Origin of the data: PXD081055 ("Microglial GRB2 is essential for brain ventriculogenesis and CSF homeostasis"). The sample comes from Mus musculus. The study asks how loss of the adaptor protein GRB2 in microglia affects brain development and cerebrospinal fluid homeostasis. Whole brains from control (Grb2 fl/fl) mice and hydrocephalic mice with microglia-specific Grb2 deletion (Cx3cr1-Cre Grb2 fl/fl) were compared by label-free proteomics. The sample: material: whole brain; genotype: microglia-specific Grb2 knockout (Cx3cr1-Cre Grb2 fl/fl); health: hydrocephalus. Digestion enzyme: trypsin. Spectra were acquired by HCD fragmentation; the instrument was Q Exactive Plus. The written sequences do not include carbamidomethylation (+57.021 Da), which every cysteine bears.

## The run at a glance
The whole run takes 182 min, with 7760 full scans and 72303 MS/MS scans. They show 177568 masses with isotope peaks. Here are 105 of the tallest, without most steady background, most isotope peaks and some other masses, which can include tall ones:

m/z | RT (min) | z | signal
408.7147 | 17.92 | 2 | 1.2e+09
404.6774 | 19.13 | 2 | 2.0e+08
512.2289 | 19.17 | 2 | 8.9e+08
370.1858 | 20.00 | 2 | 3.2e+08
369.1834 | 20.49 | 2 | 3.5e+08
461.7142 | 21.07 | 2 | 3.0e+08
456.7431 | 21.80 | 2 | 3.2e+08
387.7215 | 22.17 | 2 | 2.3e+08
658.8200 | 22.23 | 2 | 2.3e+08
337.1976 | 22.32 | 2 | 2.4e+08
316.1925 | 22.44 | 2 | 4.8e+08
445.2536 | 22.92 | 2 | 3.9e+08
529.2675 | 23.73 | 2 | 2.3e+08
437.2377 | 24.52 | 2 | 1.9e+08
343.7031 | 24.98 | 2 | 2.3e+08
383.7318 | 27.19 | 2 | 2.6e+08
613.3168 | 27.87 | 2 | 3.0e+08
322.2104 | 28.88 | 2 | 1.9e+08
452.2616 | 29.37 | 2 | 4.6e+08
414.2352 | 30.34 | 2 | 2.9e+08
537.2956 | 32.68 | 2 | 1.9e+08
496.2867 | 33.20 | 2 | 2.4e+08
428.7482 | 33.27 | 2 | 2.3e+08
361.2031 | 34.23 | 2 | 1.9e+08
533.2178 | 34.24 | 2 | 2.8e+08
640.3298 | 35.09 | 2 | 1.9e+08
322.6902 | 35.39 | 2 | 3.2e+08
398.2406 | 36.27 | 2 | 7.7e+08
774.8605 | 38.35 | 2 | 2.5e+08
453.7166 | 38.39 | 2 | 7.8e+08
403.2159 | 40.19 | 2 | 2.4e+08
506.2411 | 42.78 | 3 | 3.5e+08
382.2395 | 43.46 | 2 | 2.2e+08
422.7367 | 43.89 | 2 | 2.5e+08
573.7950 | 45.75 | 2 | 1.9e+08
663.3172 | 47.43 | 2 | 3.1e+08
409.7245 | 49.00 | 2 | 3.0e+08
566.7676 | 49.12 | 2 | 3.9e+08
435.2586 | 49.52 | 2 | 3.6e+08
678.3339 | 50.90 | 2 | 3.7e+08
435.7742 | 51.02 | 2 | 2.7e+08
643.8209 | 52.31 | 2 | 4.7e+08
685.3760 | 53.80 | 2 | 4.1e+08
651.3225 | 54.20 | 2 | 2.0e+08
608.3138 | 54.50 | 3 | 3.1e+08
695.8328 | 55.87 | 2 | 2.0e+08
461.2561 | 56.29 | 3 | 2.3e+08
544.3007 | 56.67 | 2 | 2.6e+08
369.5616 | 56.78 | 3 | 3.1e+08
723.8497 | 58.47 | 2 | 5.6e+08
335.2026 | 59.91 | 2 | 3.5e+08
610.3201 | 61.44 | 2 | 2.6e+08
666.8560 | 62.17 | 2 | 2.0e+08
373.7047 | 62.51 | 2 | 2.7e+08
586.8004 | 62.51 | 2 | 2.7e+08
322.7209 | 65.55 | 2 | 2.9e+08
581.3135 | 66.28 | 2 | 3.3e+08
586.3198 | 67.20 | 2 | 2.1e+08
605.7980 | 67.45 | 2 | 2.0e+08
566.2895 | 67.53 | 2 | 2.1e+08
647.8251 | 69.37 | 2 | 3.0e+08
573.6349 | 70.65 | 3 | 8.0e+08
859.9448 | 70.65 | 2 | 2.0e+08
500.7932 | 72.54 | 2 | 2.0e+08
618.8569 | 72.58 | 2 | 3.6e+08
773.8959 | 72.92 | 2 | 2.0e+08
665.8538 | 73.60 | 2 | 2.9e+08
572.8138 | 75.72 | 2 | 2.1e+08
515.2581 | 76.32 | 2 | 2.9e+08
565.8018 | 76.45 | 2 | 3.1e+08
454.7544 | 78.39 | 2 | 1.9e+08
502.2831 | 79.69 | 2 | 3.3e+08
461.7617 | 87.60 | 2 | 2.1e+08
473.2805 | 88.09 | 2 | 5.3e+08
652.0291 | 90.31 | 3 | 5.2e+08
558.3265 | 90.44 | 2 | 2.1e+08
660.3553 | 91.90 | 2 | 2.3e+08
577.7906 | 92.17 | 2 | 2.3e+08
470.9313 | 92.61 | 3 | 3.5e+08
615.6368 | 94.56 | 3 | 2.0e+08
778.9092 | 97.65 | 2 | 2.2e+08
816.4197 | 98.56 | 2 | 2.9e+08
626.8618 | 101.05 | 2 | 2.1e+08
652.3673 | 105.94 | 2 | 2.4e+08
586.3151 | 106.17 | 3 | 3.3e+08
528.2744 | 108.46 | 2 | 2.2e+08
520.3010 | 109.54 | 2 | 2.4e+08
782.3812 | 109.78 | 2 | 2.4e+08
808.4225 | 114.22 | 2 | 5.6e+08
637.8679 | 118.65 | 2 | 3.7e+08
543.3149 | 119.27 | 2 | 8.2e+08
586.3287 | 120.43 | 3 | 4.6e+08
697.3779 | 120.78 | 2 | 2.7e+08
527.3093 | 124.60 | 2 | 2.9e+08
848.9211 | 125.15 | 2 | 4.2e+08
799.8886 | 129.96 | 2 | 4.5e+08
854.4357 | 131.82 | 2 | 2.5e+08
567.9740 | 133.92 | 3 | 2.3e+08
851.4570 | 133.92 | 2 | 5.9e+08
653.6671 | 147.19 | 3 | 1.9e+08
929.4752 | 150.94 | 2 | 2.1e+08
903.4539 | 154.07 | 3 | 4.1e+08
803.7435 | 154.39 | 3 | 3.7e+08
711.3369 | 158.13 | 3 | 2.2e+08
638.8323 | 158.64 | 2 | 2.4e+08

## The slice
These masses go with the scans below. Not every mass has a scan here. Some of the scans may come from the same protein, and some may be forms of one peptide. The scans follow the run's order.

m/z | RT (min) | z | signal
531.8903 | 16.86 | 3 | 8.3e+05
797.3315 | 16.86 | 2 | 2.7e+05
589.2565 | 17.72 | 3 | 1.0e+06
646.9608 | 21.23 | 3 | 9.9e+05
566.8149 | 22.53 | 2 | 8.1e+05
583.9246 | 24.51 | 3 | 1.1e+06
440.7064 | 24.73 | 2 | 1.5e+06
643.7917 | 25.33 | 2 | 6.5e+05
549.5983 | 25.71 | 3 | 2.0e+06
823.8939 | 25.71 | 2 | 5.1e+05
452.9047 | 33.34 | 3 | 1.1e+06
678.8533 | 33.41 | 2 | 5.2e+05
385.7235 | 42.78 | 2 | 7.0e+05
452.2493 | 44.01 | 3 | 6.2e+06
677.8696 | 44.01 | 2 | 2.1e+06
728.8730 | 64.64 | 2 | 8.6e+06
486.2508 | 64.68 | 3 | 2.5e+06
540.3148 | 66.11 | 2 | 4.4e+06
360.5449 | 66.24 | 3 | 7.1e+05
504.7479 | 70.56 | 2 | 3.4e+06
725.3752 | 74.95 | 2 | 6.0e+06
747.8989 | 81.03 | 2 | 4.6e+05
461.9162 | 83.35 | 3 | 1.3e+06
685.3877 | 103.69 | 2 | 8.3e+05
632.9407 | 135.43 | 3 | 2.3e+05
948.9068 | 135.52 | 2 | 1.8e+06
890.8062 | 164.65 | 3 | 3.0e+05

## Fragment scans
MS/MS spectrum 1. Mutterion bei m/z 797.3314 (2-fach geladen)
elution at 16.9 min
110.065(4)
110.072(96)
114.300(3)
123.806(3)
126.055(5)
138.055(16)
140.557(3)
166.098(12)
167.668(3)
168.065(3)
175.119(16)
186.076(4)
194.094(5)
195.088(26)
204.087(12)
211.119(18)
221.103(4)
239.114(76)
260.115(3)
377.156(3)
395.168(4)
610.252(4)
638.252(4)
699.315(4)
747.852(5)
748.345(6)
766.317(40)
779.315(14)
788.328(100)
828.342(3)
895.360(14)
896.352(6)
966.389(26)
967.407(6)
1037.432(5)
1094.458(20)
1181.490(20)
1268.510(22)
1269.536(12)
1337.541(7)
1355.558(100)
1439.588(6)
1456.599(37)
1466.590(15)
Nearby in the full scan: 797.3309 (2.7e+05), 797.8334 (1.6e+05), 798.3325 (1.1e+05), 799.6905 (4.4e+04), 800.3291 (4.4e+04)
Top hit: HTSSSGAAEGASCSER, secure, 99%
What each peak is: y14 = 1355.56, p-H2O++ = 788.33, imm. H = 110.07, b2 = 239.11, y7 = 766.32, y15 = 1456.60, y9 = 966.39, y13 = 1268.51, y12 = 1181.49, y11 = 1094.46, a2 = 211.12, y1 = 175.12, y8 = 895.36, y14-H2O = 1337.54, y15-NH3 = 1439.59, y10 = 1037.43, y5 = 638.25, b2-H2O = 221.10, b7-H2O = 610.25, b4-H2O = 395.17, b8 = 699.32, b9 = 828.34

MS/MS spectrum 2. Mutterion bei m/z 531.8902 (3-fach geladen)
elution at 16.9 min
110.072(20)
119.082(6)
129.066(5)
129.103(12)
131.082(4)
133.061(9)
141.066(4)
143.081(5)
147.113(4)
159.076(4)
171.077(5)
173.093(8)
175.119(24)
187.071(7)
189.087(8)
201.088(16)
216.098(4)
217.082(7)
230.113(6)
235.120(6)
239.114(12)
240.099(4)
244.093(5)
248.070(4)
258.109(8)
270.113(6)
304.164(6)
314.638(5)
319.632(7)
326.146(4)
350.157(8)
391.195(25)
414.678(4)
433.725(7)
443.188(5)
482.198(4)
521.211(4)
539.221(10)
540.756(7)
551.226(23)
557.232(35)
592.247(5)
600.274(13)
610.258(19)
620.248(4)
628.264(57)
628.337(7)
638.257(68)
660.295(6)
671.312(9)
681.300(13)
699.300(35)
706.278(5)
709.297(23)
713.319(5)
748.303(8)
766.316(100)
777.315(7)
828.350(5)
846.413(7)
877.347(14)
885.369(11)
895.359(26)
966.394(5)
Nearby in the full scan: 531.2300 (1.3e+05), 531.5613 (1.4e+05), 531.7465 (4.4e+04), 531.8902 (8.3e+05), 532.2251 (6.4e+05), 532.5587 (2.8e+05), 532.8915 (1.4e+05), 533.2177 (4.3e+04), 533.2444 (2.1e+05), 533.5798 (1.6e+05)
The same neutral mass as scan 1, at another charge and at about the same time. Recurring here: scan 1's b2, b8, b9, y1, y5, y7, y8 and y9.
Top hit: HTSSSGAAEGASCSER, secure, 99%
What each peak is: y7 = 766.32, y5 = 638.26, b7 = 628.26, b6 = 557.23, b8 = 699.30, y8 = 895.36, y3 = 391.20, y1 = 175.12, y6 = 709.30, y4 = 551.23, imm. H = 110.07, b7-H2O = 610.26, internal-AE = 201.09, y8-H2O = 877.35, a7 = 600.27, b8-H2O = 681.30, b2 = 239.11, b10 = 885.37, b6-H2O = 539.22, a8 = 671.31, internal-TS = 189.09, b8++ = 350.16, y7-H2O = 748.30, internal-AEG = 258.11, internal-AE-CO = 173.09, y5++ = 319.63, internal-SE = 217.08, internal-EG = 187.07, b6-H2O++ = 270.11, y2 = 304.16, b7++ = 314.64, y9 = 966.39, internal-GA = 129.07, internal-AA = 143.08, internal-TS-H2O = 171.08, b10++ = 443.19, b9 = 828.35, internal-AEG-H2O = 240.10, internal-AS = 159.08, b3 = 326.15, y5-H2O = 620.25, internal-SC = 248.07, b9++ = 414.68, internal-AS-H2O = 141.07, internal-AS-CO = 131.08, internal-SGA = 216.10, b5-H2O = 482.20

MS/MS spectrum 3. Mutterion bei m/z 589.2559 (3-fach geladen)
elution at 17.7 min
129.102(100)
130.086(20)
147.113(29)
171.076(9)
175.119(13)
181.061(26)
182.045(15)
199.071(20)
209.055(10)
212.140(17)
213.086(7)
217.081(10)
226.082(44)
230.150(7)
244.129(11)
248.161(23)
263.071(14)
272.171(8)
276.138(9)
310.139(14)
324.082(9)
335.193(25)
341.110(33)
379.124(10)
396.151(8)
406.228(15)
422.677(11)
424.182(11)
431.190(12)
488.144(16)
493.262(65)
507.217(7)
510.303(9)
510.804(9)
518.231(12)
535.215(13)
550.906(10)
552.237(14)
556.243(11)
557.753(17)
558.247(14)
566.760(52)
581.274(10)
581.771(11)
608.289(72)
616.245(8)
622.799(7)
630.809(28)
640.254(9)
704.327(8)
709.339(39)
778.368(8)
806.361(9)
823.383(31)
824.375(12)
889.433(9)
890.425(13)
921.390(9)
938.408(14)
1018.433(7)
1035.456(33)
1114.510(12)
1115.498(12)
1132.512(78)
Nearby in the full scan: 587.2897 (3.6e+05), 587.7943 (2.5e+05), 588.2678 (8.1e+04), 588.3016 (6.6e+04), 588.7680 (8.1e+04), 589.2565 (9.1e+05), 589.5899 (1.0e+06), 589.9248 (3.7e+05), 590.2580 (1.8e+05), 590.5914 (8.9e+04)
Top hit: ENDM[Oxidation]KPPDNTDSASTK, secure, 99%
What each peak is: y1-H2O = 129.10, y11 = 1132.51, y6 = 608.29, y5 = 493.26, y11++ = 566.76, b2-H2O = 226.08, y7 = 709.34, y10 = 1035.46, b3-H2O = 341.11, y8 = 823.38, y1 = 147.11, y12++ = 630.81, y3 = 335.19, y2 = 248.16, internal-TD-H2O = 199.07, y1-NH3 = 130.09, y11-H2O++ = 557.75, b4-H2O = 488.14, y4 = 406.23, y11-NH3++ = 558.25, internal-PPD = 310.14, y9 = 938.41, internal-DM[Oxidation] = 263.07, y11-H2O = 1114.51, y10++ = 518.23, internal-PPDN = 424.18, internal-TD = 217.08, y8-NH3 = 806.36, internal-PPDNTD = 640.25, internal-M[Oxidation]K = 276.14, y13++ = 704.33, b5-H2O = 616.25, internal-PD = 213.09, y10-NH3 = 1018.43, y2-H2O = 230.15

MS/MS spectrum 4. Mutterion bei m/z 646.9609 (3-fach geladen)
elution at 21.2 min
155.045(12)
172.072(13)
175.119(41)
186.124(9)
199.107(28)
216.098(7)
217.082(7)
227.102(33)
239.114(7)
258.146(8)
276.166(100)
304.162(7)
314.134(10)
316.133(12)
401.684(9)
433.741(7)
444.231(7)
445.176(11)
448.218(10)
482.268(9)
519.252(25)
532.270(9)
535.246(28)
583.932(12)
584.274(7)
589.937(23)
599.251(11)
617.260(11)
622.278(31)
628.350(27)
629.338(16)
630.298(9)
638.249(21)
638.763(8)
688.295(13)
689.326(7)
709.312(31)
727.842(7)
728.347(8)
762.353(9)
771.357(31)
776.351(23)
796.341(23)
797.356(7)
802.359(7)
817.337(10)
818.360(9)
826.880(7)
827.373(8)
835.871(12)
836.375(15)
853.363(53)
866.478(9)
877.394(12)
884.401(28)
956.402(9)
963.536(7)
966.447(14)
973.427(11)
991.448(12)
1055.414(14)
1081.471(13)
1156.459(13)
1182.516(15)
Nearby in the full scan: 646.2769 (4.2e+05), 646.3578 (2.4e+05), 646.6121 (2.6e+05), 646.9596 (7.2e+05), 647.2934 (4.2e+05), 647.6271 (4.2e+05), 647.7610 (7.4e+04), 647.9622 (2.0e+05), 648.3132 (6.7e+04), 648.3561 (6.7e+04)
Top hit: GNPESSGKTDLGSSSSGDTR, secure, 99%
What each peak is: y2 = 276.17, y9 = 853.36, y1 = 175.12, internal-PE = 227.10, y6 = 622.28, y16++ = 771.36, y7 = 709.31, y18++ = 884.40, internal-PE-CO = 199.11, y5 = 535.25, y8 = 796.34, y18+++ = 589.94, y12 = 1182.52, y17++ isotope = 836.38, y10 = 966.45, y11 = 1081.47, b2 = 172.07, y17++ = 835.87, b2-NH3 = 155.05, b10 = 973.43, y4 = 448.22, internal-PES = 314.13, internal-GK = 186.12, b10-NH3 = 956.40, y16-H2O++ = 762.35, y15++ isotope = 728.35, internal-LGS = 258.15, internal-ES = 217.08, y4-NH3++ = 216.10, y15++ = 727.84

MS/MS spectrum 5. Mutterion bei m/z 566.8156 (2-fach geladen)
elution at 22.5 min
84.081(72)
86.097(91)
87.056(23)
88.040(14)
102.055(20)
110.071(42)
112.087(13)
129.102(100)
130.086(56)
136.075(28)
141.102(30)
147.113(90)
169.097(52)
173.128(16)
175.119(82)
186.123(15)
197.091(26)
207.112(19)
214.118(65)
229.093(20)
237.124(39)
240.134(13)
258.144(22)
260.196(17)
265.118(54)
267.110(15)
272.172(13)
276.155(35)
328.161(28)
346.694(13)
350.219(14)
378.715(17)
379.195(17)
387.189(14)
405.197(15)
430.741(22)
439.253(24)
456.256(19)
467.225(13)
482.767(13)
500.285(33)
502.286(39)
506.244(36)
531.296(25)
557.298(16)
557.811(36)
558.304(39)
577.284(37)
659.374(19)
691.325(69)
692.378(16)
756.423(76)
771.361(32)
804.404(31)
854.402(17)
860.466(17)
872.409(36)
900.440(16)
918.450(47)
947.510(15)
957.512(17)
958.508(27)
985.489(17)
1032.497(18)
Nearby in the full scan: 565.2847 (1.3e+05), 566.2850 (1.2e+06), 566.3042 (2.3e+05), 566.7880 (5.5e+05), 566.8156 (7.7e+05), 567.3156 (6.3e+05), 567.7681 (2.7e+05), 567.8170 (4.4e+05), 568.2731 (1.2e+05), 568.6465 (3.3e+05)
Top hit: APSPAPRPPSR, secure, 99%
What each peak is: y1 = 175.12, b2 = 169.10, p-NH3++ = 558.30, p-H2O++ = 557.81, a2 = 141.10, b10 = 958.51, y10++ = 531.30, y8++ = 439.25, y8-NH3++ = 430.74, y4 = 456.26, y8-NH3 = 860.47, b8-H2O++ = 378.72, y6-NH3 = 692.38, y9-NH3 = 947.51, y9++ = 482.77, y6-NH3++ = 346.69, imm. R-NH3 = 112.09

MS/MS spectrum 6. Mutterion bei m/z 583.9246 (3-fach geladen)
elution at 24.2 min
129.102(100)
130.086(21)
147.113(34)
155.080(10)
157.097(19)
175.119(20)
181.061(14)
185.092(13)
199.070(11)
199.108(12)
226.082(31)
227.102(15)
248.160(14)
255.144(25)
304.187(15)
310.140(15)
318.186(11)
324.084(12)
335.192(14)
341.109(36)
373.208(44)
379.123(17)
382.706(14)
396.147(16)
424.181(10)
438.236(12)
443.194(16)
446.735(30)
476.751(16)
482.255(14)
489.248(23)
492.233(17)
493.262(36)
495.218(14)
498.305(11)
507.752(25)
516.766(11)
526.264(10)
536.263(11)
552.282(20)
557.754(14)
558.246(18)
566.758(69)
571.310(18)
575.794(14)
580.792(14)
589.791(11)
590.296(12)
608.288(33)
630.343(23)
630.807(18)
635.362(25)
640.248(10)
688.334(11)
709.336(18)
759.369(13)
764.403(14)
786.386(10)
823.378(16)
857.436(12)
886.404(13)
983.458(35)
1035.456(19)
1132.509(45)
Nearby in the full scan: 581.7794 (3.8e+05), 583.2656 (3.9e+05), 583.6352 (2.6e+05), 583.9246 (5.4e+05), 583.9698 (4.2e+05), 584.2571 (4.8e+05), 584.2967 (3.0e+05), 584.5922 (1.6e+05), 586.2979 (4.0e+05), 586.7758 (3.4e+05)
Compared with scan 3, the neutral mass is about 15.99 Da lighter. Shared peaks include that scan's y5, y6, y7, y8, y10, y11, y11++ and y12++.
Top hit: ENDMKPPDNTDSASTK, secure, 99%
What each peak is: y1-H2O = 129.10, y11++ = 566.76, y11 = 1132.51, b3-H2O = 341.11, y5 = 493.26, y1 = 147.11, y6 = 608.29, b2-H2O = 226.08, y1-NH3 = 130.09, y10 = 1035.46, y7 = 709.34, y12++ = 630.81, y11-NH3++ = 558.25, y8 = 823.38, internal-PPD = 310.14, y11-H2O++ = 557.75, y3 = 335.19, y2 = 248.16, internal-KPPD = 438.24, internal-PPDN = 424.18

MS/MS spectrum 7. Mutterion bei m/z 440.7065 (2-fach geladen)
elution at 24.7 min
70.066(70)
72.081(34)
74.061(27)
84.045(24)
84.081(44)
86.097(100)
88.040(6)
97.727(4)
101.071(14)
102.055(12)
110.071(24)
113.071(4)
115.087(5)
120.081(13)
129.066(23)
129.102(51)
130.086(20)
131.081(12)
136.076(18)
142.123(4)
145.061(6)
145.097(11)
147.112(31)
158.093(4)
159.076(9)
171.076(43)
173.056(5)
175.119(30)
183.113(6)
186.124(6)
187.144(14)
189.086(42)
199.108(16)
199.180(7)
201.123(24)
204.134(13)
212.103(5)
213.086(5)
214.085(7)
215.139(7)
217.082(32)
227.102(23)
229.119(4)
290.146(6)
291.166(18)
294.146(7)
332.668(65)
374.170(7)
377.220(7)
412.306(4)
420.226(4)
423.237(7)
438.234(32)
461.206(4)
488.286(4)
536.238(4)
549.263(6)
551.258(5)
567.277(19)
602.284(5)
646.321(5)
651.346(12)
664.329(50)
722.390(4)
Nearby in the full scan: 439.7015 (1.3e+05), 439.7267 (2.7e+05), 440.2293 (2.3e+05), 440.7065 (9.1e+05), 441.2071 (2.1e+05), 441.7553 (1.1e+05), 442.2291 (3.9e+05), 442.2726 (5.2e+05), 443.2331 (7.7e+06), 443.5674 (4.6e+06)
Top hit: TDPEFSGK, secure, 99%
What each peak is: imm. P = 70.07, y6++ = 332.67, y1-H2O = 129.10, y6 = 664.33, imm. K-NH3 = 84.08, a2 = 189.09, b2 = 217.08, y4 = 438.23, y1 = 147.11, a1 = 74.06, imm. E-H2O = 84.05, y1-NH3 = 130.09, y5 = 567.28, y3 = 291.17, y2 = 204.13, imm. F = 120.08, imm. E = 102.06, internal-PEF = 374.17, imm. D = 88.04, y2-H2O = 186.12, y5-H2O = 549.26, y6-H2O = 646.32, y4-H2O = 420.23, internal-PEFS = 461.21

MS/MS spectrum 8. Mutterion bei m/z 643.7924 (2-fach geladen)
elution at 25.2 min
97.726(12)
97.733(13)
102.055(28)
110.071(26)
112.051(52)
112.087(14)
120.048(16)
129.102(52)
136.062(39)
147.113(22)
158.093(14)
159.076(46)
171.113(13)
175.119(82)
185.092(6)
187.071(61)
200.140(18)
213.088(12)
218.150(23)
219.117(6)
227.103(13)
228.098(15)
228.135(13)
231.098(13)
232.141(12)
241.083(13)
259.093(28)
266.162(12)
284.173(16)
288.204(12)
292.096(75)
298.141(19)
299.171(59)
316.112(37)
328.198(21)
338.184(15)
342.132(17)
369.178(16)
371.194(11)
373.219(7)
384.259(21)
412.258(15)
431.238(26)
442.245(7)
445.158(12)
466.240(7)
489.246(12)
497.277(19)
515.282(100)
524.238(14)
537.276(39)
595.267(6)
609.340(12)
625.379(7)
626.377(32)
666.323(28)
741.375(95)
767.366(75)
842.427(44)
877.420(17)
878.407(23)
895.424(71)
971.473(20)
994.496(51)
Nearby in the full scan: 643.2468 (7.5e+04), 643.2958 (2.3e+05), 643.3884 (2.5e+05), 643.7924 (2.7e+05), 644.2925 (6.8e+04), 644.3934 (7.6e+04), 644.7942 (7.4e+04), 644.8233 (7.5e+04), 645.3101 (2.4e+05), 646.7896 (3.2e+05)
Top hit: DAEETPEPAEAK, secure, 99%
What each peak is: y5 = 515.28, y7 = 741.38, b2 = 187.07, y1-H2O = 129.10, a2 = 159.08, y8 = 842.43, b3 = 316.11, imm. E = 102.06, y2 = 218.15, y1 = 147.11, y9 = 971.47, y5-H2O = 497.28, internal-EPA = 298.14, y2-H2O = 200.14, internal-PAEA = 369.18, internal-PEPAE = 524.24, b4 = 445.16, y7++ = 371.19

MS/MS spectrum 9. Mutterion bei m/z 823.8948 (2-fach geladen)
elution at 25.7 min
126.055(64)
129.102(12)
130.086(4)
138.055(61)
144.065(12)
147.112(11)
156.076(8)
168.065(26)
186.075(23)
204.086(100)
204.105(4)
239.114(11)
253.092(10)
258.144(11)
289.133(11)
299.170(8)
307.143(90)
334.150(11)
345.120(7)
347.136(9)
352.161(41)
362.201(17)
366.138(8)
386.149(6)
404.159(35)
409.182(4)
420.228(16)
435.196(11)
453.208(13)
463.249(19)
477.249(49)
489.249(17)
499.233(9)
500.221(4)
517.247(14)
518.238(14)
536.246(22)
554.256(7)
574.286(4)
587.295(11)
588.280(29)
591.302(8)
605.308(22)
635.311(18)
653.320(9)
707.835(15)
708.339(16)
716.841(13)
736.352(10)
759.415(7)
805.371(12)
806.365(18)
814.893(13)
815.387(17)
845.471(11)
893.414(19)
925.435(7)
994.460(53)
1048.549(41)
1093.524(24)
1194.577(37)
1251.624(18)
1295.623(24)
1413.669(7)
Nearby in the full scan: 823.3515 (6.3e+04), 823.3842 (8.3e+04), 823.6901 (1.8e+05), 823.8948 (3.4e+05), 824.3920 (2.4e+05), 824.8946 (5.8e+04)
Top hit: VDHTTVTGNMQTSQK, secure, 99%
What each peak is: y9 = 994.46, b3 = 352.16, y11 = 1194.58, internal-TGNM = 404.16, y12 = 1295.62, y10 = 1093.52, b5-H2O = 536.25, y8 = 893.41, y4 = 463.25, b6-H2O = 635.31, y3 = 362.20, p-NH3++ = 815.39, y13-NH3++ = 708.34, y13-H2O++ = 707.84, p-H2O++ = 814.89, b4 = 453.21, y13++ = 716.84, y1-H2O = 129.10, y1 = 147.11, b3-H2O = 334.15, b4-H2O = 435.20, y2-NH3 = 258.14, b7-H2O = 736.35, b6 = 653.32, y5 = 591.30, b5 = 554.26, b9 = 925.44, y1-NH3 = 130.09, y5-NH3 = 574.29

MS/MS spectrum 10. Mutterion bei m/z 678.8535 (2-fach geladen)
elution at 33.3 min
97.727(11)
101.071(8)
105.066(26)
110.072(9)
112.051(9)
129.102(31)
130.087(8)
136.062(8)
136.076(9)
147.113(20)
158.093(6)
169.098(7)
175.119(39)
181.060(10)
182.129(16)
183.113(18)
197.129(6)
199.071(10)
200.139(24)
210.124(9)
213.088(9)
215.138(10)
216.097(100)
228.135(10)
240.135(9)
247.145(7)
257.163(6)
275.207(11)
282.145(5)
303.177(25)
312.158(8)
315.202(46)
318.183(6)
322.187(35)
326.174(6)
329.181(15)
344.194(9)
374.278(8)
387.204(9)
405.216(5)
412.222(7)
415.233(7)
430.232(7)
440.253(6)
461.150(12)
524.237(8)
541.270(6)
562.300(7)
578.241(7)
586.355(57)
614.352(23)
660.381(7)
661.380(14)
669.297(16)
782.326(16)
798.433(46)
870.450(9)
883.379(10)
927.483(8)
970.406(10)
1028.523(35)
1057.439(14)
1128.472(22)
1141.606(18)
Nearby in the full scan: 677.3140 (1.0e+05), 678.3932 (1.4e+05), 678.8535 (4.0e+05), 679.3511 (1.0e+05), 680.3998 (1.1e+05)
Top hit: SQITEPDPDVKK, secure, 99%
What each peak is: b2 = 216.10, y5 = 586.36, y7 = 798.43, y9 = 1028.52, y1-H2O = 129.10, y1 = 147.11, y10 = 1141.61, b3 = 329.18, y2 = 275.21, b2-NH3 = 199.07, internal-PDPDV = 524.24, y3 = 374.28, b3-NH3 = 312.16, y1-NH3 = 130.09, imm. Q = 101.07, y8 = 927.48, b4-H2O = 412.22, b4 = 430.23, y10-H2O++ = 562.30

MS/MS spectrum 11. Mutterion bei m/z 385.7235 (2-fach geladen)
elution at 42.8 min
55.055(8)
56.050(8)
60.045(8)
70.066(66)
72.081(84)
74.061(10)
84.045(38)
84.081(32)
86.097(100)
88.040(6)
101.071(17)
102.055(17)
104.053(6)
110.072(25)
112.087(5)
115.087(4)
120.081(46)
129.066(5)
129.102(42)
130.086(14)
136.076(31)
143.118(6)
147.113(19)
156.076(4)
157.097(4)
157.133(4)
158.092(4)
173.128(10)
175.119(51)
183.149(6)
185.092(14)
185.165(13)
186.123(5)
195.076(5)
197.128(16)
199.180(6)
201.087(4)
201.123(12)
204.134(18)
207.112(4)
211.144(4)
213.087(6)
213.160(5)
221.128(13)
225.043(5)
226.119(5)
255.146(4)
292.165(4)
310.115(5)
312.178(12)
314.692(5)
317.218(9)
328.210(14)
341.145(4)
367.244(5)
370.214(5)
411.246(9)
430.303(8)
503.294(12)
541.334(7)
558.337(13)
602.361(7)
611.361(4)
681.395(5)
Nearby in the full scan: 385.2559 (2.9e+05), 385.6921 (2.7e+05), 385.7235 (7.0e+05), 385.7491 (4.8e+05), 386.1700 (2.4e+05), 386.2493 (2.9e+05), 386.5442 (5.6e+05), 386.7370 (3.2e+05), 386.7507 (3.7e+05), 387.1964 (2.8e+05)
Top hit: DPQLLGK, secure, 99%
What each peak is: imm. L/I = 86.10, imm. P = 70.07, y1-H2O = 129.10, imm. Q-NH3 = 84.05, imm. K-NH3 = 84.08, y1 = 147.11, y2 = 204.13, imm. Q = 101.07, y6++ = 328.21, a2 = 185.09, y1-NH3 = 130.09, y3 = 317.22, y4 = 430.30, y5-NH3 = 541.33, a1 = 88.04, b2 = 213.09, b2-H2O = 195.08, y2-H2O = 186.12, b3 = 341.15

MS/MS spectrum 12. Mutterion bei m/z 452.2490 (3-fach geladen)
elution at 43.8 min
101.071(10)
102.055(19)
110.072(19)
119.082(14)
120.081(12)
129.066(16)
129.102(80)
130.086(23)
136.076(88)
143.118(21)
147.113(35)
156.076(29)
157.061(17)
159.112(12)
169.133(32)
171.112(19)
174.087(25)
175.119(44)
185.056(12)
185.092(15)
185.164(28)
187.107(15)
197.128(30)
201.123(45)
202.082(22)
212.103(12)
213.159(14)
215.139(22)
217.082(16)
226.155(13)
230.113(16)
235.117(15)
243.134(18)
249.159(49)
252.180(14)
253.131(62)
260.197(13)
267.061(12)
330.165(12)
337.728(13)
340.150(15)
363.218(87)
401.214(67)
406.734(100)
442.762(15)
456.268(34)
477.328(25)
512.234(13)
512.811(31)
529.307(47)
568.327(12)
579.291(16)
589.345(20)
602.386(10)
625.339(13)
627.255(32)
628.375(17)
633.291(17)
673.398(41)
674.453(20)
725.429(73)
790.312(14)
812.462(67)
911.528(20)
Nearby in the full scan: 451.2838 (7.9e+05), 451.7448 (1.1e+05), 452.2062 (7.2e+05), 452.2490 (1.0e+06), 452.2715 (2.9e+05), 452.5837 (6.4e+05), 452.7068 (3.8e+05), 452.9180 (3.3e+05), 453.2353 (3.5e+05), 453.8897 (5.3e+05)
Top hit: NSELVSPVKPER, secure, 99%
What each peak is: y7++ = 406.73, y6++ = 363.22, y6 = 725.43, y7 = 812.46, y3 = 401.21, y4 = 529.31, y1 = 175.12, y8++ = 456.27, y9++ = 512.81, a2 = 174.09, b2 = 202.08, y8 = 911.53, imm. E = 102.06, y5 = 628.38, b2-NH3 = 185.06, y10-H2O++ = 568.33, internal-SEL = 330.17

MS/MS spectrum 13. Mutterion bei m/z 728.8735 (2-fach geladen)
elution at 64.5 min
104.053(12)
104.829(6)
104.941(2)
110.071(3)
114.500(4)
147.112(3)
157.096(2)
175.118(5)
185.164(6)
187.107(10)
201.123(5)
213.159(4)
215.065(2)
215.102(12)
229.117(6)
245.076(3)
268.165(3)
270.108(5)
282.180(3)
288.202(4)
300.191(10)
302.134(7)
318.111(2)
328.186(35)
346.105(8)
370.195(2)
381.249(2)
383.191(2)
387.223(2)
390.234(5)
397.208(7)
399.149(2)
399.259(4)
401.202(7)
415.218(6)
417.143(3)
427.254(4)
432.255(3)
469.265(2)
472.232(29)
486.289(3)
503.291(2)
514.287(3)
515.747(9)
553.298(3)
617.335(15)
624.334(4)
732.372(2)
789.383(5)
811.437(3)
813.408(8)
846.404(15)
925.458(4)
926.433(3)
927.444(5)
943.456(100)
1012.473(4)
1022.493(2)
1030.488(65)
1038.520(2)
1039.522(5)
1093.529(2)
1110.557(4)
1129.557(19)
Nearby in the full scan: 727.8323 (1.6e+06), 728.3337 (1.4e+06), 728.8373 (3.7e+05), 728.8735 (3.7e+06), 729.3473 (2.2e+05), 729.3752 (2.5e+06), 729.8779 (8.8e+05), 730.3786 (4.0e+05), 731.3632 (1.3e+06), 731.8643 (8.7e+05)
Top hit: VDIVSPGGDNAGSLR, secure, 99%
What each peak is: y10 = 943.46, y11 = 1030.49, b3 = 328.19, y10++ = 472.23, y12 = 1129.56, y6 = 617.34, y9 = 846.40, b2 = 215.10, a2 = 187.11, a3 = 300.19, y11++ = 515.75, internal-DI = 229.12, internal-DIVS = 415.22, internal-IV-CO = 185.16, y1 = 175.12, internal-SL = 201.12, y8 = 789.38, internal-IV = 213.16, a4 = 399.26, b4 = 427.25, y2 = 288.20, y11-H2O = 1012.47, y4 = 432.26, y10-NH3 = 926.43, b5 = 514.29, a5 = 486.29, y5 = 503.29

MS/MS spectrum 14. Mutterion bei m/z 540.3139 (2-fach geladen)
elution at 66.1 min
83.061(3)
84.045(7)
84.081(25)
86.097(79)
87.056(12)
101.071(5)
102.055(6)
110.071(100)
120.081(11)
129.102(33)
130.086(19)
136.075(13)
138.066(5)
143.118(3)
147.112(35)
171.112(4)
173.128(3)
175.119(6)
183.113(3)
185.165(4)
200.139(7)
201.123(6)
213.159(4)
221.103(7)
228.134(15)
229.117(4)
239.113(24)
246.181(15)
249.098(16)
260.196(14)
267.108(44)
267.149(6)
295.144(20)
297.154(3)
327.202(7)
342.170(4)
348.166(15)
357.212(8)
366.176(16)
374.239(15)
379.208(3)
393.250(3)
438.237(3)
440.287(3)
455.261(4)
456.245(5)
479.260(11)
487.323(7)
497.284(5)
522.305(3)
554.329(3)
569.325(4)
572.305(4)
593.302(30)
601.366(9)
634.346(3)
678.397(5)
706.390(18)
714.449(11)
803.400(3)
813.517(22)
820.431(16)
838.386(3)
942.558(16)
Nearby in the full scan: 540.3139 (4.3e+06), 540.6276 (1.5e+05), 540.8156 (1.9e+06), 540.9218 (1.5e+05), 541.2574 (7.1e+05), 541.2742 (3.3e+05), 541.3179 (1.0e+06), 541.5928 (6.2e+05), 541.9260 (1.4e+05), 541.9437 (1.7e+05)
Top hit: HEVININLK, secure, 99%
What each peak is: imm. H = 110.07, imm. L/I = 86.10, b2 = 267.11, y1 = 147.11, y1-H2O = 129.10, b5 = 593.30, imm. K-NH3 = 84.08, a2 = 239.11, y7 = 813.52, y1-NH3 = 130.09, b6 = 706.39, b3 = 366.18, b2-H2O = 249.10, b7 = 820.43, y8 = 942.56, b3-H2O = 348.17, y3 = 374.24, internal-IN = 228.13, y2 = 260.20, imm. N = 87.06, b4 = 479.26, y6 = 714.45, y5 = 601.37, y3-NH3 = 357.21, imm. E-H2O = 84.05, internal-VIN = 327.20, y4 = 487.32, internal-IN-CO = 200.14, internal-EV-CO = 201.12, imm. E = 102.06, internal-EVIN = 456.25, internal-VI-CO = 185.17, internal-EV = 229.12, internal-ININ = 455.26, internal-VI = 213.16, b5++ = 297.15, b7-NH3 = 803.40, internal-VINI = 440.29

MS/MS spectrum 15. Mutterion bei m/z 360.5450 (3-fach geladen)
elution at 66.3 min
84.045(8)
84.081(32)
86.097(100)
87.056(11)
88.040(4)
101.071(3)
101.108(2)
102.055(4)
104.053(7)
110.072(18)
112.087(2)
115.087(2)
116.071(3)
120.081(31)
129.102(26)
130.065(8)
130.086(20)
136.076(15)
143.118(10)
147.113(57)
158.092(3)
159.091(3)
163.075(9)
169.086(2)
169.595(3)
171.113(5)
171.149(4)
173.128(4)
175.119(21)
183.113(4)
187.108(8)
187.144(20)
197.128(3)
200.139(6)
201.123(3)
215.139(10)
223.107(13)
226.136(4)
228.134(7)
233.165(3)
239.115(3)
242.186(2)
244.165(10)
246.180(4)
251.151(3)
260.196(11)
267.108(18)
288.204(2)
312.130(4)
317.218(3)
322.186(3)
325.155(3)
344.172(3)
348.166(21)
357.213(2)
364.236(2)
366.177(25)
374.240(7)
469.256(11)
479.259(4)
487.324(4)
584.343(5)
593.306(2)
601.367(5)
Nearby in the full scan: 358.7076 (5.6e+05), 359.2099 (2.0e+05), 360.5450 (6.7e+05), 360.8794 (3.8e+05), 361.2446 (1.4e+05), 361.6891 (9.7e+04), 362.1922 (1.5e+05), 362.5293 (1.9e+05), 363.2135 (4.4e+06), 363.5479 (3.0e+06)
The same neutral mass as scan 14, at another charge and at about the same time. Shared peaks include scan 14's b3, b4, b5, y1, y2, y3, y4 and y5.
Top hit: HEVININLK, secure, 99%
What each peak is: imm. L/I = 86.10, y1 = 147.11, imm. K-NH3 = 84.08, y1-H2O = 129.10, b3 = 366.18, b3-H2O = 348.17, y1-NH3 = 130.09, imm. H = 110.07, b2 = 267.11, imm. N = 87.06, y2 = 260.20, y4++ = 244.17, imm. E-H2O = 84.05, internal-IN = 228.13, y3 = 374.24, internal-IN-CO = 200.14, y5-NH3 = 584.34, y5 = 601.37, imm. E = 102.06, b4 = 479.26, y4 = 487.32, a2 = 239.12, y3-NH3 = 357.21, b5 = 593.31, y2-H2O = 242.19, imm. K = 101.11

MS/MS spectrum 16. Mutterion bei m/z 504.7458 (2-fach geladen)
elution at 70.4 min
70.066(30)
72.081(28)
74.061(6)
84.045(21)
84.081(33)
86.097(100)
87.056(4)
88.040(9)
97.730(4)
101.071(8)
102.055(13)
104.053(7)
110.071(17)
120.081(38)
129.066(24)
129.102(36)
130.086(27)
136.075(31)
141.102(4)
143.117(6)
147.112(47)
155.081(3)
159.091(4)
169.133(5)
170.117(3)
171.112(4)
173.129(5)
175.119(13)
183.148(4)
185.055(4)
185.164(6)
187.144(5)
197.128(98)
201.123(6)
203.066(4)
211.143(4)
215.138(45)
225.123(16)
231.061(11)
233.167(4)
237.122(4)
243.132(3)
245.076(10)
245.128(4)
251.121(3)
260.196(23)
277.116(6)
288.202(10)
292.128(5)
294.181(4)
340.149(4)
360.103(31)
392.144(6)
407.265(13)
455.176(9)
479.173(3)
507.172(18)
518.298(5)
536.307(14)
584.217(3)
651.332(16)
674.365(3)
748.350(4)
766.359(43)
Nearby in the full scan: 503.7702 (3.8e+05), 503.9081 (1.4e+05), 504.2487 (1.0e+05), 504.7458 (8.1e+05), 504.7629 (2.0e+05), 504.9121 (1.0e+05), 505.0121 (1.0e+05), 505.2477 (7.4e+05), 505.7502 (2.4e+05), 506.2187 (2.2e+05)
Top hit: EIDDEFIK, secure, 99%
What each peak is: imm. L/I = 86.10, y1 = 147.11, a2 = 215.14, y6 = 766.36, imm. F = 120.08, y1-H2O = 129.10, imm. K-NH3 = 84.08, internal-DDE = 360.10, y1-NH3 = 130.09, y2 = 260.20, imm. E-H2O = 84.05, internal-DDEF = 507.17, b2-H2O = 225.12, y5 = 651.33, y4 = 536.31, y3 = 407.27, a1 = 102.06, internal-DD = 231.06, internal-DE = 245.08, imm. D = 88.04, b4-H2O = 455.18, internal-DEF = 392.14, internal-EF = 277.12, y4-H2O = 518.30, internal-DD-CO = 203.07, b3-H2O = 340.15, y6-H2O = 748.35, b2 = 243.13, b5-H2O = 584.22

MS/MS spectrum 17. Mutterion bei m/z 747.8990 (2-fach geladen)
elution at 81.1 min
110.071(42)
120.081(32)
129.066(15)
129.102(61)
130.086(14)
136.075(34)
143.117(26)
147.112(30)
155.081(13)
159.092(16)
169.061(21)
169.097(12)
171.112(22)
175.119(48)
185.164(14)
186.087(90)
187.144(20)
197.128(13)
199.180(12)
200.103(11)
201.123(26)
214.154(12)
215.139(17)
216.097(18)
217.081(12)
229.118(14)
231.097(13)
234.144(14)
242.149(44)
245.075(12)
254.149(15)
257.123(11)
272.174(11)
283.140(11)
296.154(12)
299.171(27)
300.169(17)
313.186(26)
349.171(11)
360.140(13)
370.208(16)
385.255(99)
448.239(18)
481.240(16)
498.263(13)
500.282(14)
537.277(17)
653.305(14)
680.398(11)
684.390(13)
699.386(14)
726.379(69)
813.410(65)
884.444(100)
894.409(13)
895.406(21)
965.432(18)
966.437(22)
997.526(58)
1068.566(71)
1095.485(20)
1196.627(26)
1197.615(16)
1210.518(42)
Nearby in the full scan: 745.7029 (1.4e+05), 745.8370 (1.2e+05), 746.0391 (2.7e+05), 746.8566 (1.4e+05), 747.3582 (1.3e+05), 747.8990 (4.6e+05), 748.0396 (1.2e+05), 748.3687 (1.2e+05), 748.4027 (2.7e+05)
Top hit: GQIQALASPEDPIR, secure, 99%
What each peak is: y8 = 884.44, y3 = 385.26, b2 = 186.09, y10 = 1068.57, y6 = 726.38, y7 = 813.41, y9 = 997.53, y1 = 175.12, internal-QI = 242.15, b3 = 299.17, internal-IQA = 313.19, y11 = 1196.63, b2-NH3 = 169.06, b5-NH3 = 481.24, internal-QIQ = 370.21, y4 = 500.28, b5 = 498.26, internal-ED = 245.08, internal-ED-CO = 217.08, internal-QI-CO = 214.15, internal-QA = 200.10

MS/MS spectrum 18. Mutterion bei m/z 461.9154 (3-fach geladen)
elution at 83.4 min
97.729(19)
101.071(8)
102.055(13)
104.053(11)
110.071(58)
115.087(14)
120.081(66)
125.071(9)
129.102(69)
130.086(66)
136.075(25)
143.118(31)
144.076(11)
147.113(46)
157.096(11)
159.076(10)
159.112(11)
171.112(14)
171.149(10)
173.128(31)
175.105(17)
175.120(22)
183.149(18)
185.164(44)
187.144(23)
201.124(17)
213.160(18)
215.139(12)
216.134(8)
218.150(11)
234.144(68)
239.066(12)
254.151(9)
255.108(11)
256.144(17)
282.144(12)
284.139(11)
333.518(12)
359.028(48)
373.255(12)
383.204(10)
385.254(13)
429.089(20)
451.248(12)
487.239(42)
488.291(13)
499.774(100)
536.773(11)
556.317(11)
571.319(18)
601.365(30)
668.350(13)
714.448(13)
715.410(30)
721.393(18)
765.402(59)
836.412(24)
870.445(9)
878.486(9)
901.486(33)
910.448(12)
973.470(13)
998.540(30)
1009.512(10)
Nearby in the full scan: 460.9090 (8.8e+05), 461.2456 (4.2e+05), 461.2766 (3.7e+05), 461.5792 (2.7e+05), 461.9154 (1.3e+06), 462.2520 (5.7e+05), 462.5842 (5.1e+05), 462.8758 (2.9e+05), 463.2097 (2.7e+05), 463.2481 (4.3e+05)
Top hit: NGTLPWLRPDSK, secure, 99%
What each peak is: y8++ = 499.77, y1-H2O = 129.10, y2 = 234.14, y1-NH3 = 130.09, internal-PWLRPD = 765.40, y1 = 147.11, y7 = 901.49, y6 = 715.41, y8 = 998.54, y7++ = 451.25, y9++ = 556.32, a2 = 144.08, b3-H2O = 255.11, y2-H2O = 216.13

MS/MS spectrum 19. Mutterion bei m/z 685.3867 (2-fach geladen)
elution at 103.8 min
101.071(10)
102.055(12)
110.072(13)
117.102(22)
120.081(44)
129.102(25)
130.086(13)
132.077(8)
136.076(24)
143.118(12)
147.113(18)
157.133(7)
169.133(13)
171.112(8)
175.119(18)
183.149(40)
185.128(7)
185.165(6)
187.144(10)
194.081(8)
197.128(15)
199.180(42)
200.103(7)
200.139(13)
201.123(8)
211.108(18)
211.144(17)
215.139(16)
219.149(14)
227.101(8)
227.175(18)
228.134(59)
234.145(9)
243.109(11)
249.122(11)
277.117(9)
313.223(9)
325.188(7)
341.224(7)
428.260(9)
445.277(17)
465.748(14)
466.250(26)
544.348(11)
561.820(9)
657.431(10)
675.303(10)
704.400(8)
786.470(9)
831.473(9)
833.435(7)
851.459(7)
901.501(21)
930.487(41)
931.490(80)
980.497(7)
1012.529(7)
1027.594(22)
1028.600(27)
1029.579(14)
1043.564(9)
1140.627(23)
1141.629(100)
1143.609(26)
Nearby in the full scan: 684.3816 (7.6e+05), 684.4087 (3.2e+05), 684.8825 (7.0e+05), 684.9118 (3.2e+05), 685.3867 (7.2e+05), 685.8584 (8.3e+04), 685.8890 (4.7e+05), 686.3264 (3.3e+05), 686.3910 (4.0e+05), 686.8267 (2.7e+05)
Top hit: ILNQDELVNALK, secure, 99%
What each peak is: a2 = 199.18, y10 = 1143.61, y1-H2O = 129.10, y8 = 901.50, y1 = 147.11, b2 = 227.18, y4 = 445.28, y1-NH3 = 130.09, imm. E = 102.06, y5 = 544.35, imm. Q = 101.07, y6 = 657.43, y7 = 786.47, a3 = 313.22, y9-NH3 = 1012.53, b3 = 341.22

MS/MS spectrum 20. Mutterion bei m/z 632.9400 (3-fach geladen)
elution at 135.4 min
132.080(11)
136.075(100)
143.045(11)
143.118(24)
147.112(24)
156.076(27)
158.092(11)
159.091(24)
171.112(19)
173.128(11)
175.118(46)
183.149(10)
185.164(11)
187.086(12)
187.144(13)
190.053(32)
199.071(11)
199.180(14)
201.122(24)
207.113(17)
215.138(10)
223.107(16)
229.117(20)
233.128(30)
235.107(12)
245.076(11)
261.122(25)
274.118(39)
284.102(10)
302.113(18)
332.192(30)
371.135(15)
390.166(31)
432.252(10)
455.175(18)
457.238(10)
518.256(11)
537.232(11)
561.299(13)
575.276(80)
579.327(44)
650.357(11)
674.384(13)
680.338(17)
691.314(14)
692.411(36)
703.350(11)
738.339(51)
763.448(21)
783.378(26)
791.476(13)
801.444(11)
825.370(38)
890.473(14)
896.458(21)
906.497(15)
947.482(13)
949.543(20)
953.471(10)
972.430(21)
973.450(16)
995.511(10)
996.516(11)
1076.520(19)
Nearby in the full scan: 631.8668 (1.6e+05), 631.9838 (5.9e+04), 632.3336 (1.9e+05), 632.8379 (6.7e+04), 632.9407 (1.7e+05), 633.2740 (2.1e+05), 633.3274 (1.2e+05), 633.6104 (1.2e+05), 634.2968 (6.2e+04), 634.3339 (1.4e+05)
Top hit: DWSFPYEFSYGADGGAK, secure, 99%
What each peak is: imm. Y = 136.08, y7 = 575.28, y8 = 738.34, a2 = 274.12, y9 = 825.37, internal-PYE = 390.17, y4 = 332.19, imm. W = 159.09, y1 = 147.11, y2-NH3 = 201.12, y10 = 972.43, b2 = 302.11, b3-H2O = 371.14, y6 = 518.26, internal-FPYE = 537.23, b2-H2O = 284.10

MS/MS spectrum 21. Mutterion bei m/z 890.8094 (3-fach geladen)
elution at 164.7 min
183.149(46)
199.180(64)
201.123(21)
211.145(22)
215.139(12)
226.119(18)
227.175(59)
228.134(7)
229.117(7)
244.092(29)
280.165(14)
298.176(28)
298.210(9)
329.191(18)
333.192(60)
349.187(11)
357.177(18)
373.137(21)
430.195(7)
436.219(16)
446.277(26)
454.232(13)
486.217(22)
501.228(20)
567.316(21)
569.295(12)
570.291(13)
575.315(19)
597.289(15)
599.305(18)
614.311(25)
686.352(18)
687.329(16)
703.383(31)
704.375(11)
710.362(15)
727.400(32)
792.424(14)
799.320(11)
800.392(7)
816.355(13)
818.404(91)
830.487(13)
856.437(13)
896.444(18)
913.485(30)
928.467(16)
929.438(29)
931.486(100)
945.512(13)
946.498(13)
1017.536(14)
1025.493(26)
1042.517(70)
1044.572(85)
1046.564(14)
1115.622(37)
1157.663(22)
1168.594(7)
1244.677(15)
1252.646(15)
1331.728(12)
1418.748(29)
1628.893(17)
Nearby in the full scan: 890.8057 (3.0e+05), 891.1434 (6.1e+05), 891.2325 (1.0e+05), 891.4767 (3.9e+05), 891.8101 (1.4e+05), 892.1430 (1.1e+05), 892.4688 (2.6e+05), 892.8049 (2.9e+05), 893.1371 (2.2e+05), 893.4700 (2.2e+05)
Top hit: IIASDNLWEPISSSLLLDQELWK, secure, 99%
What each peak is: y7 = 931.49, y6 = 818.40, y8 = 1044.57, b9 = 1042.52, a2 = 199.18, y2 = 333.19, b2 = 227.18, internal-PI-CO = 183.15, b7 = 727.40, y5 = 703.38, b8 = 913.49, y12 = 1418.75, internal-DQ = 244.09, internal-PIS = 298.18, b9-NH3 = 1025.49, y3 = 446.28, b6 = 614.31, internal-PI = 211.15, internal-LDQE = 486.22, y9 = 1157.66, internal-DQE = 373.14, internal-IS = 201.12, y4 = 575.32, internal-LDQ = 357.18, y5-NH3 = 686.35, b8-NH3 = 896.44, y14 = 1628.89, b6-NH3 = 597.29, y10 = 1244.68, b11 = 1252.65, b7-NH3 = 710.36, internal-PIS-H2O = 280.17, y11 = 1331.73, b3 = 298.21, internal-SDNL = 430.20, internal-LD = 229.12, y6-H2O = 800.39, internal-NL = 228.13

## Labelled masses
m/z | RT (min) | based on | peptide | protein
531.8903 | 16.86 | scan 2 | HTSSSGAAEGASCSER | Gprin1
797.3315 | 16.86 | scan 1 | HTSSSGAAEGASCSER | Gprin1
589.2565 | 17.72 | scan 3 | ENDM[Oxidation]KPPDNTDSASTK | Gprin1
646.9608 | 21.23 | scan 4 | GNPESSGKTDLGSSSSGDTR | Gprin1
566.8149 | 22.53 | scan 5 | APSPAPRPPSR | Gprin1
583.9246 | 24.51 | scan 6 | ENDMKPPDNTDSASTK | Gprin1
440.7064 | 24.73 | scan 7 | TDPEFSGK | Gprin1
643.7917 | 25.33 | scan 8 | DAEETPEPAEAK | Ppp6r3
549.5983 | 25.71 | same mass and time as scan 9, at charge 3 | VDHTTVTGNMQTSQK | Gprin1
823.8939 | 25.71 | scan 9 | VDHTTVTGNMQTSQK | Gprin1
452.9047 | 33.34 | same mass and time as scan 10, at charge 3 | SQITEPDPDVKK | Impact
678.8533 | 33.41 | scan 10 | SQITEPDPDVKK | Impact
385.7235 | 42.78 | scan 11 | DPQLLGK | Gprin1 (or a close relative)
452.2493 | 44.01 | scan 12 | NSELVSPVKPER | Gprin1
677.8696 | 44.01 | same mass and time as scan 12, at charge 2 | NSELVSPVKPER | Gprin1
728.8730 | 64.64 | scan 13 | VDIVSPGGDNAGSLR | Gprin1
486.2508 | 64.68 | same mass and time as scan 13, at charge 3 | VDIVSPGGDNAGSLR | Gprin1
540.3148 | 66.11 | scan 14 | HEVININLK | Gsto1 (or a close relative)
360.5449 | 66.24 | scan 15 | HEVININLK | Gsto1 (or a close relative)
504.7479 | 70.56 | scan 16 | EIDDEFIK | Atl1
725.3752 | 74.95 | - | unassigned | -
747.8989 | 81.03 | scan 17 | GQIQALASPEDPIR | Tcp11l1
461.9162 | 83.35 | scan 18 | NGTLPWLRPDSK | Mat2a
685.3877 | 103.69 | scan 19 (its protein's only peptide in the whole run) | ILNQDELVNALK | Eogt (rests on one peptide)
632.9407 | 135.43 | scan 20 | DWSFPYEFSYGADGGAK | Atl1
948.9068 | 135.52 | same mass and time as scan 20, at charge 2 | DWSFPYEFSYGADGGAK | Atl1
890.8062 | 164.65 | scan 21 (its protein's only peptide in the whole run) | IIASDNLWEPISSSLLLDQELWK | Galc (rests on one peptide)

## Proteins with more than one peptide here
- Scans 1, 2, 3, 4, 5, 6, 7, 9, 11, 12 and 13: 9 peptides of G protein-regulated inducer of neurite outgrowth 1 (Gprin1, Q3UNH4). These scans cover residues 29-44, 178-192, 230-245, 247-254, 304-310, 364-375, 405-439 and 762-772 of its 932 residues. 1 of the peptides could also come from a close relative.
- Scans 16 and 20: 2 peptides of Atlastin-1 (Atl1, Q8BH66). These scans cover residues 218-234 and 288-295 of its 558 residues.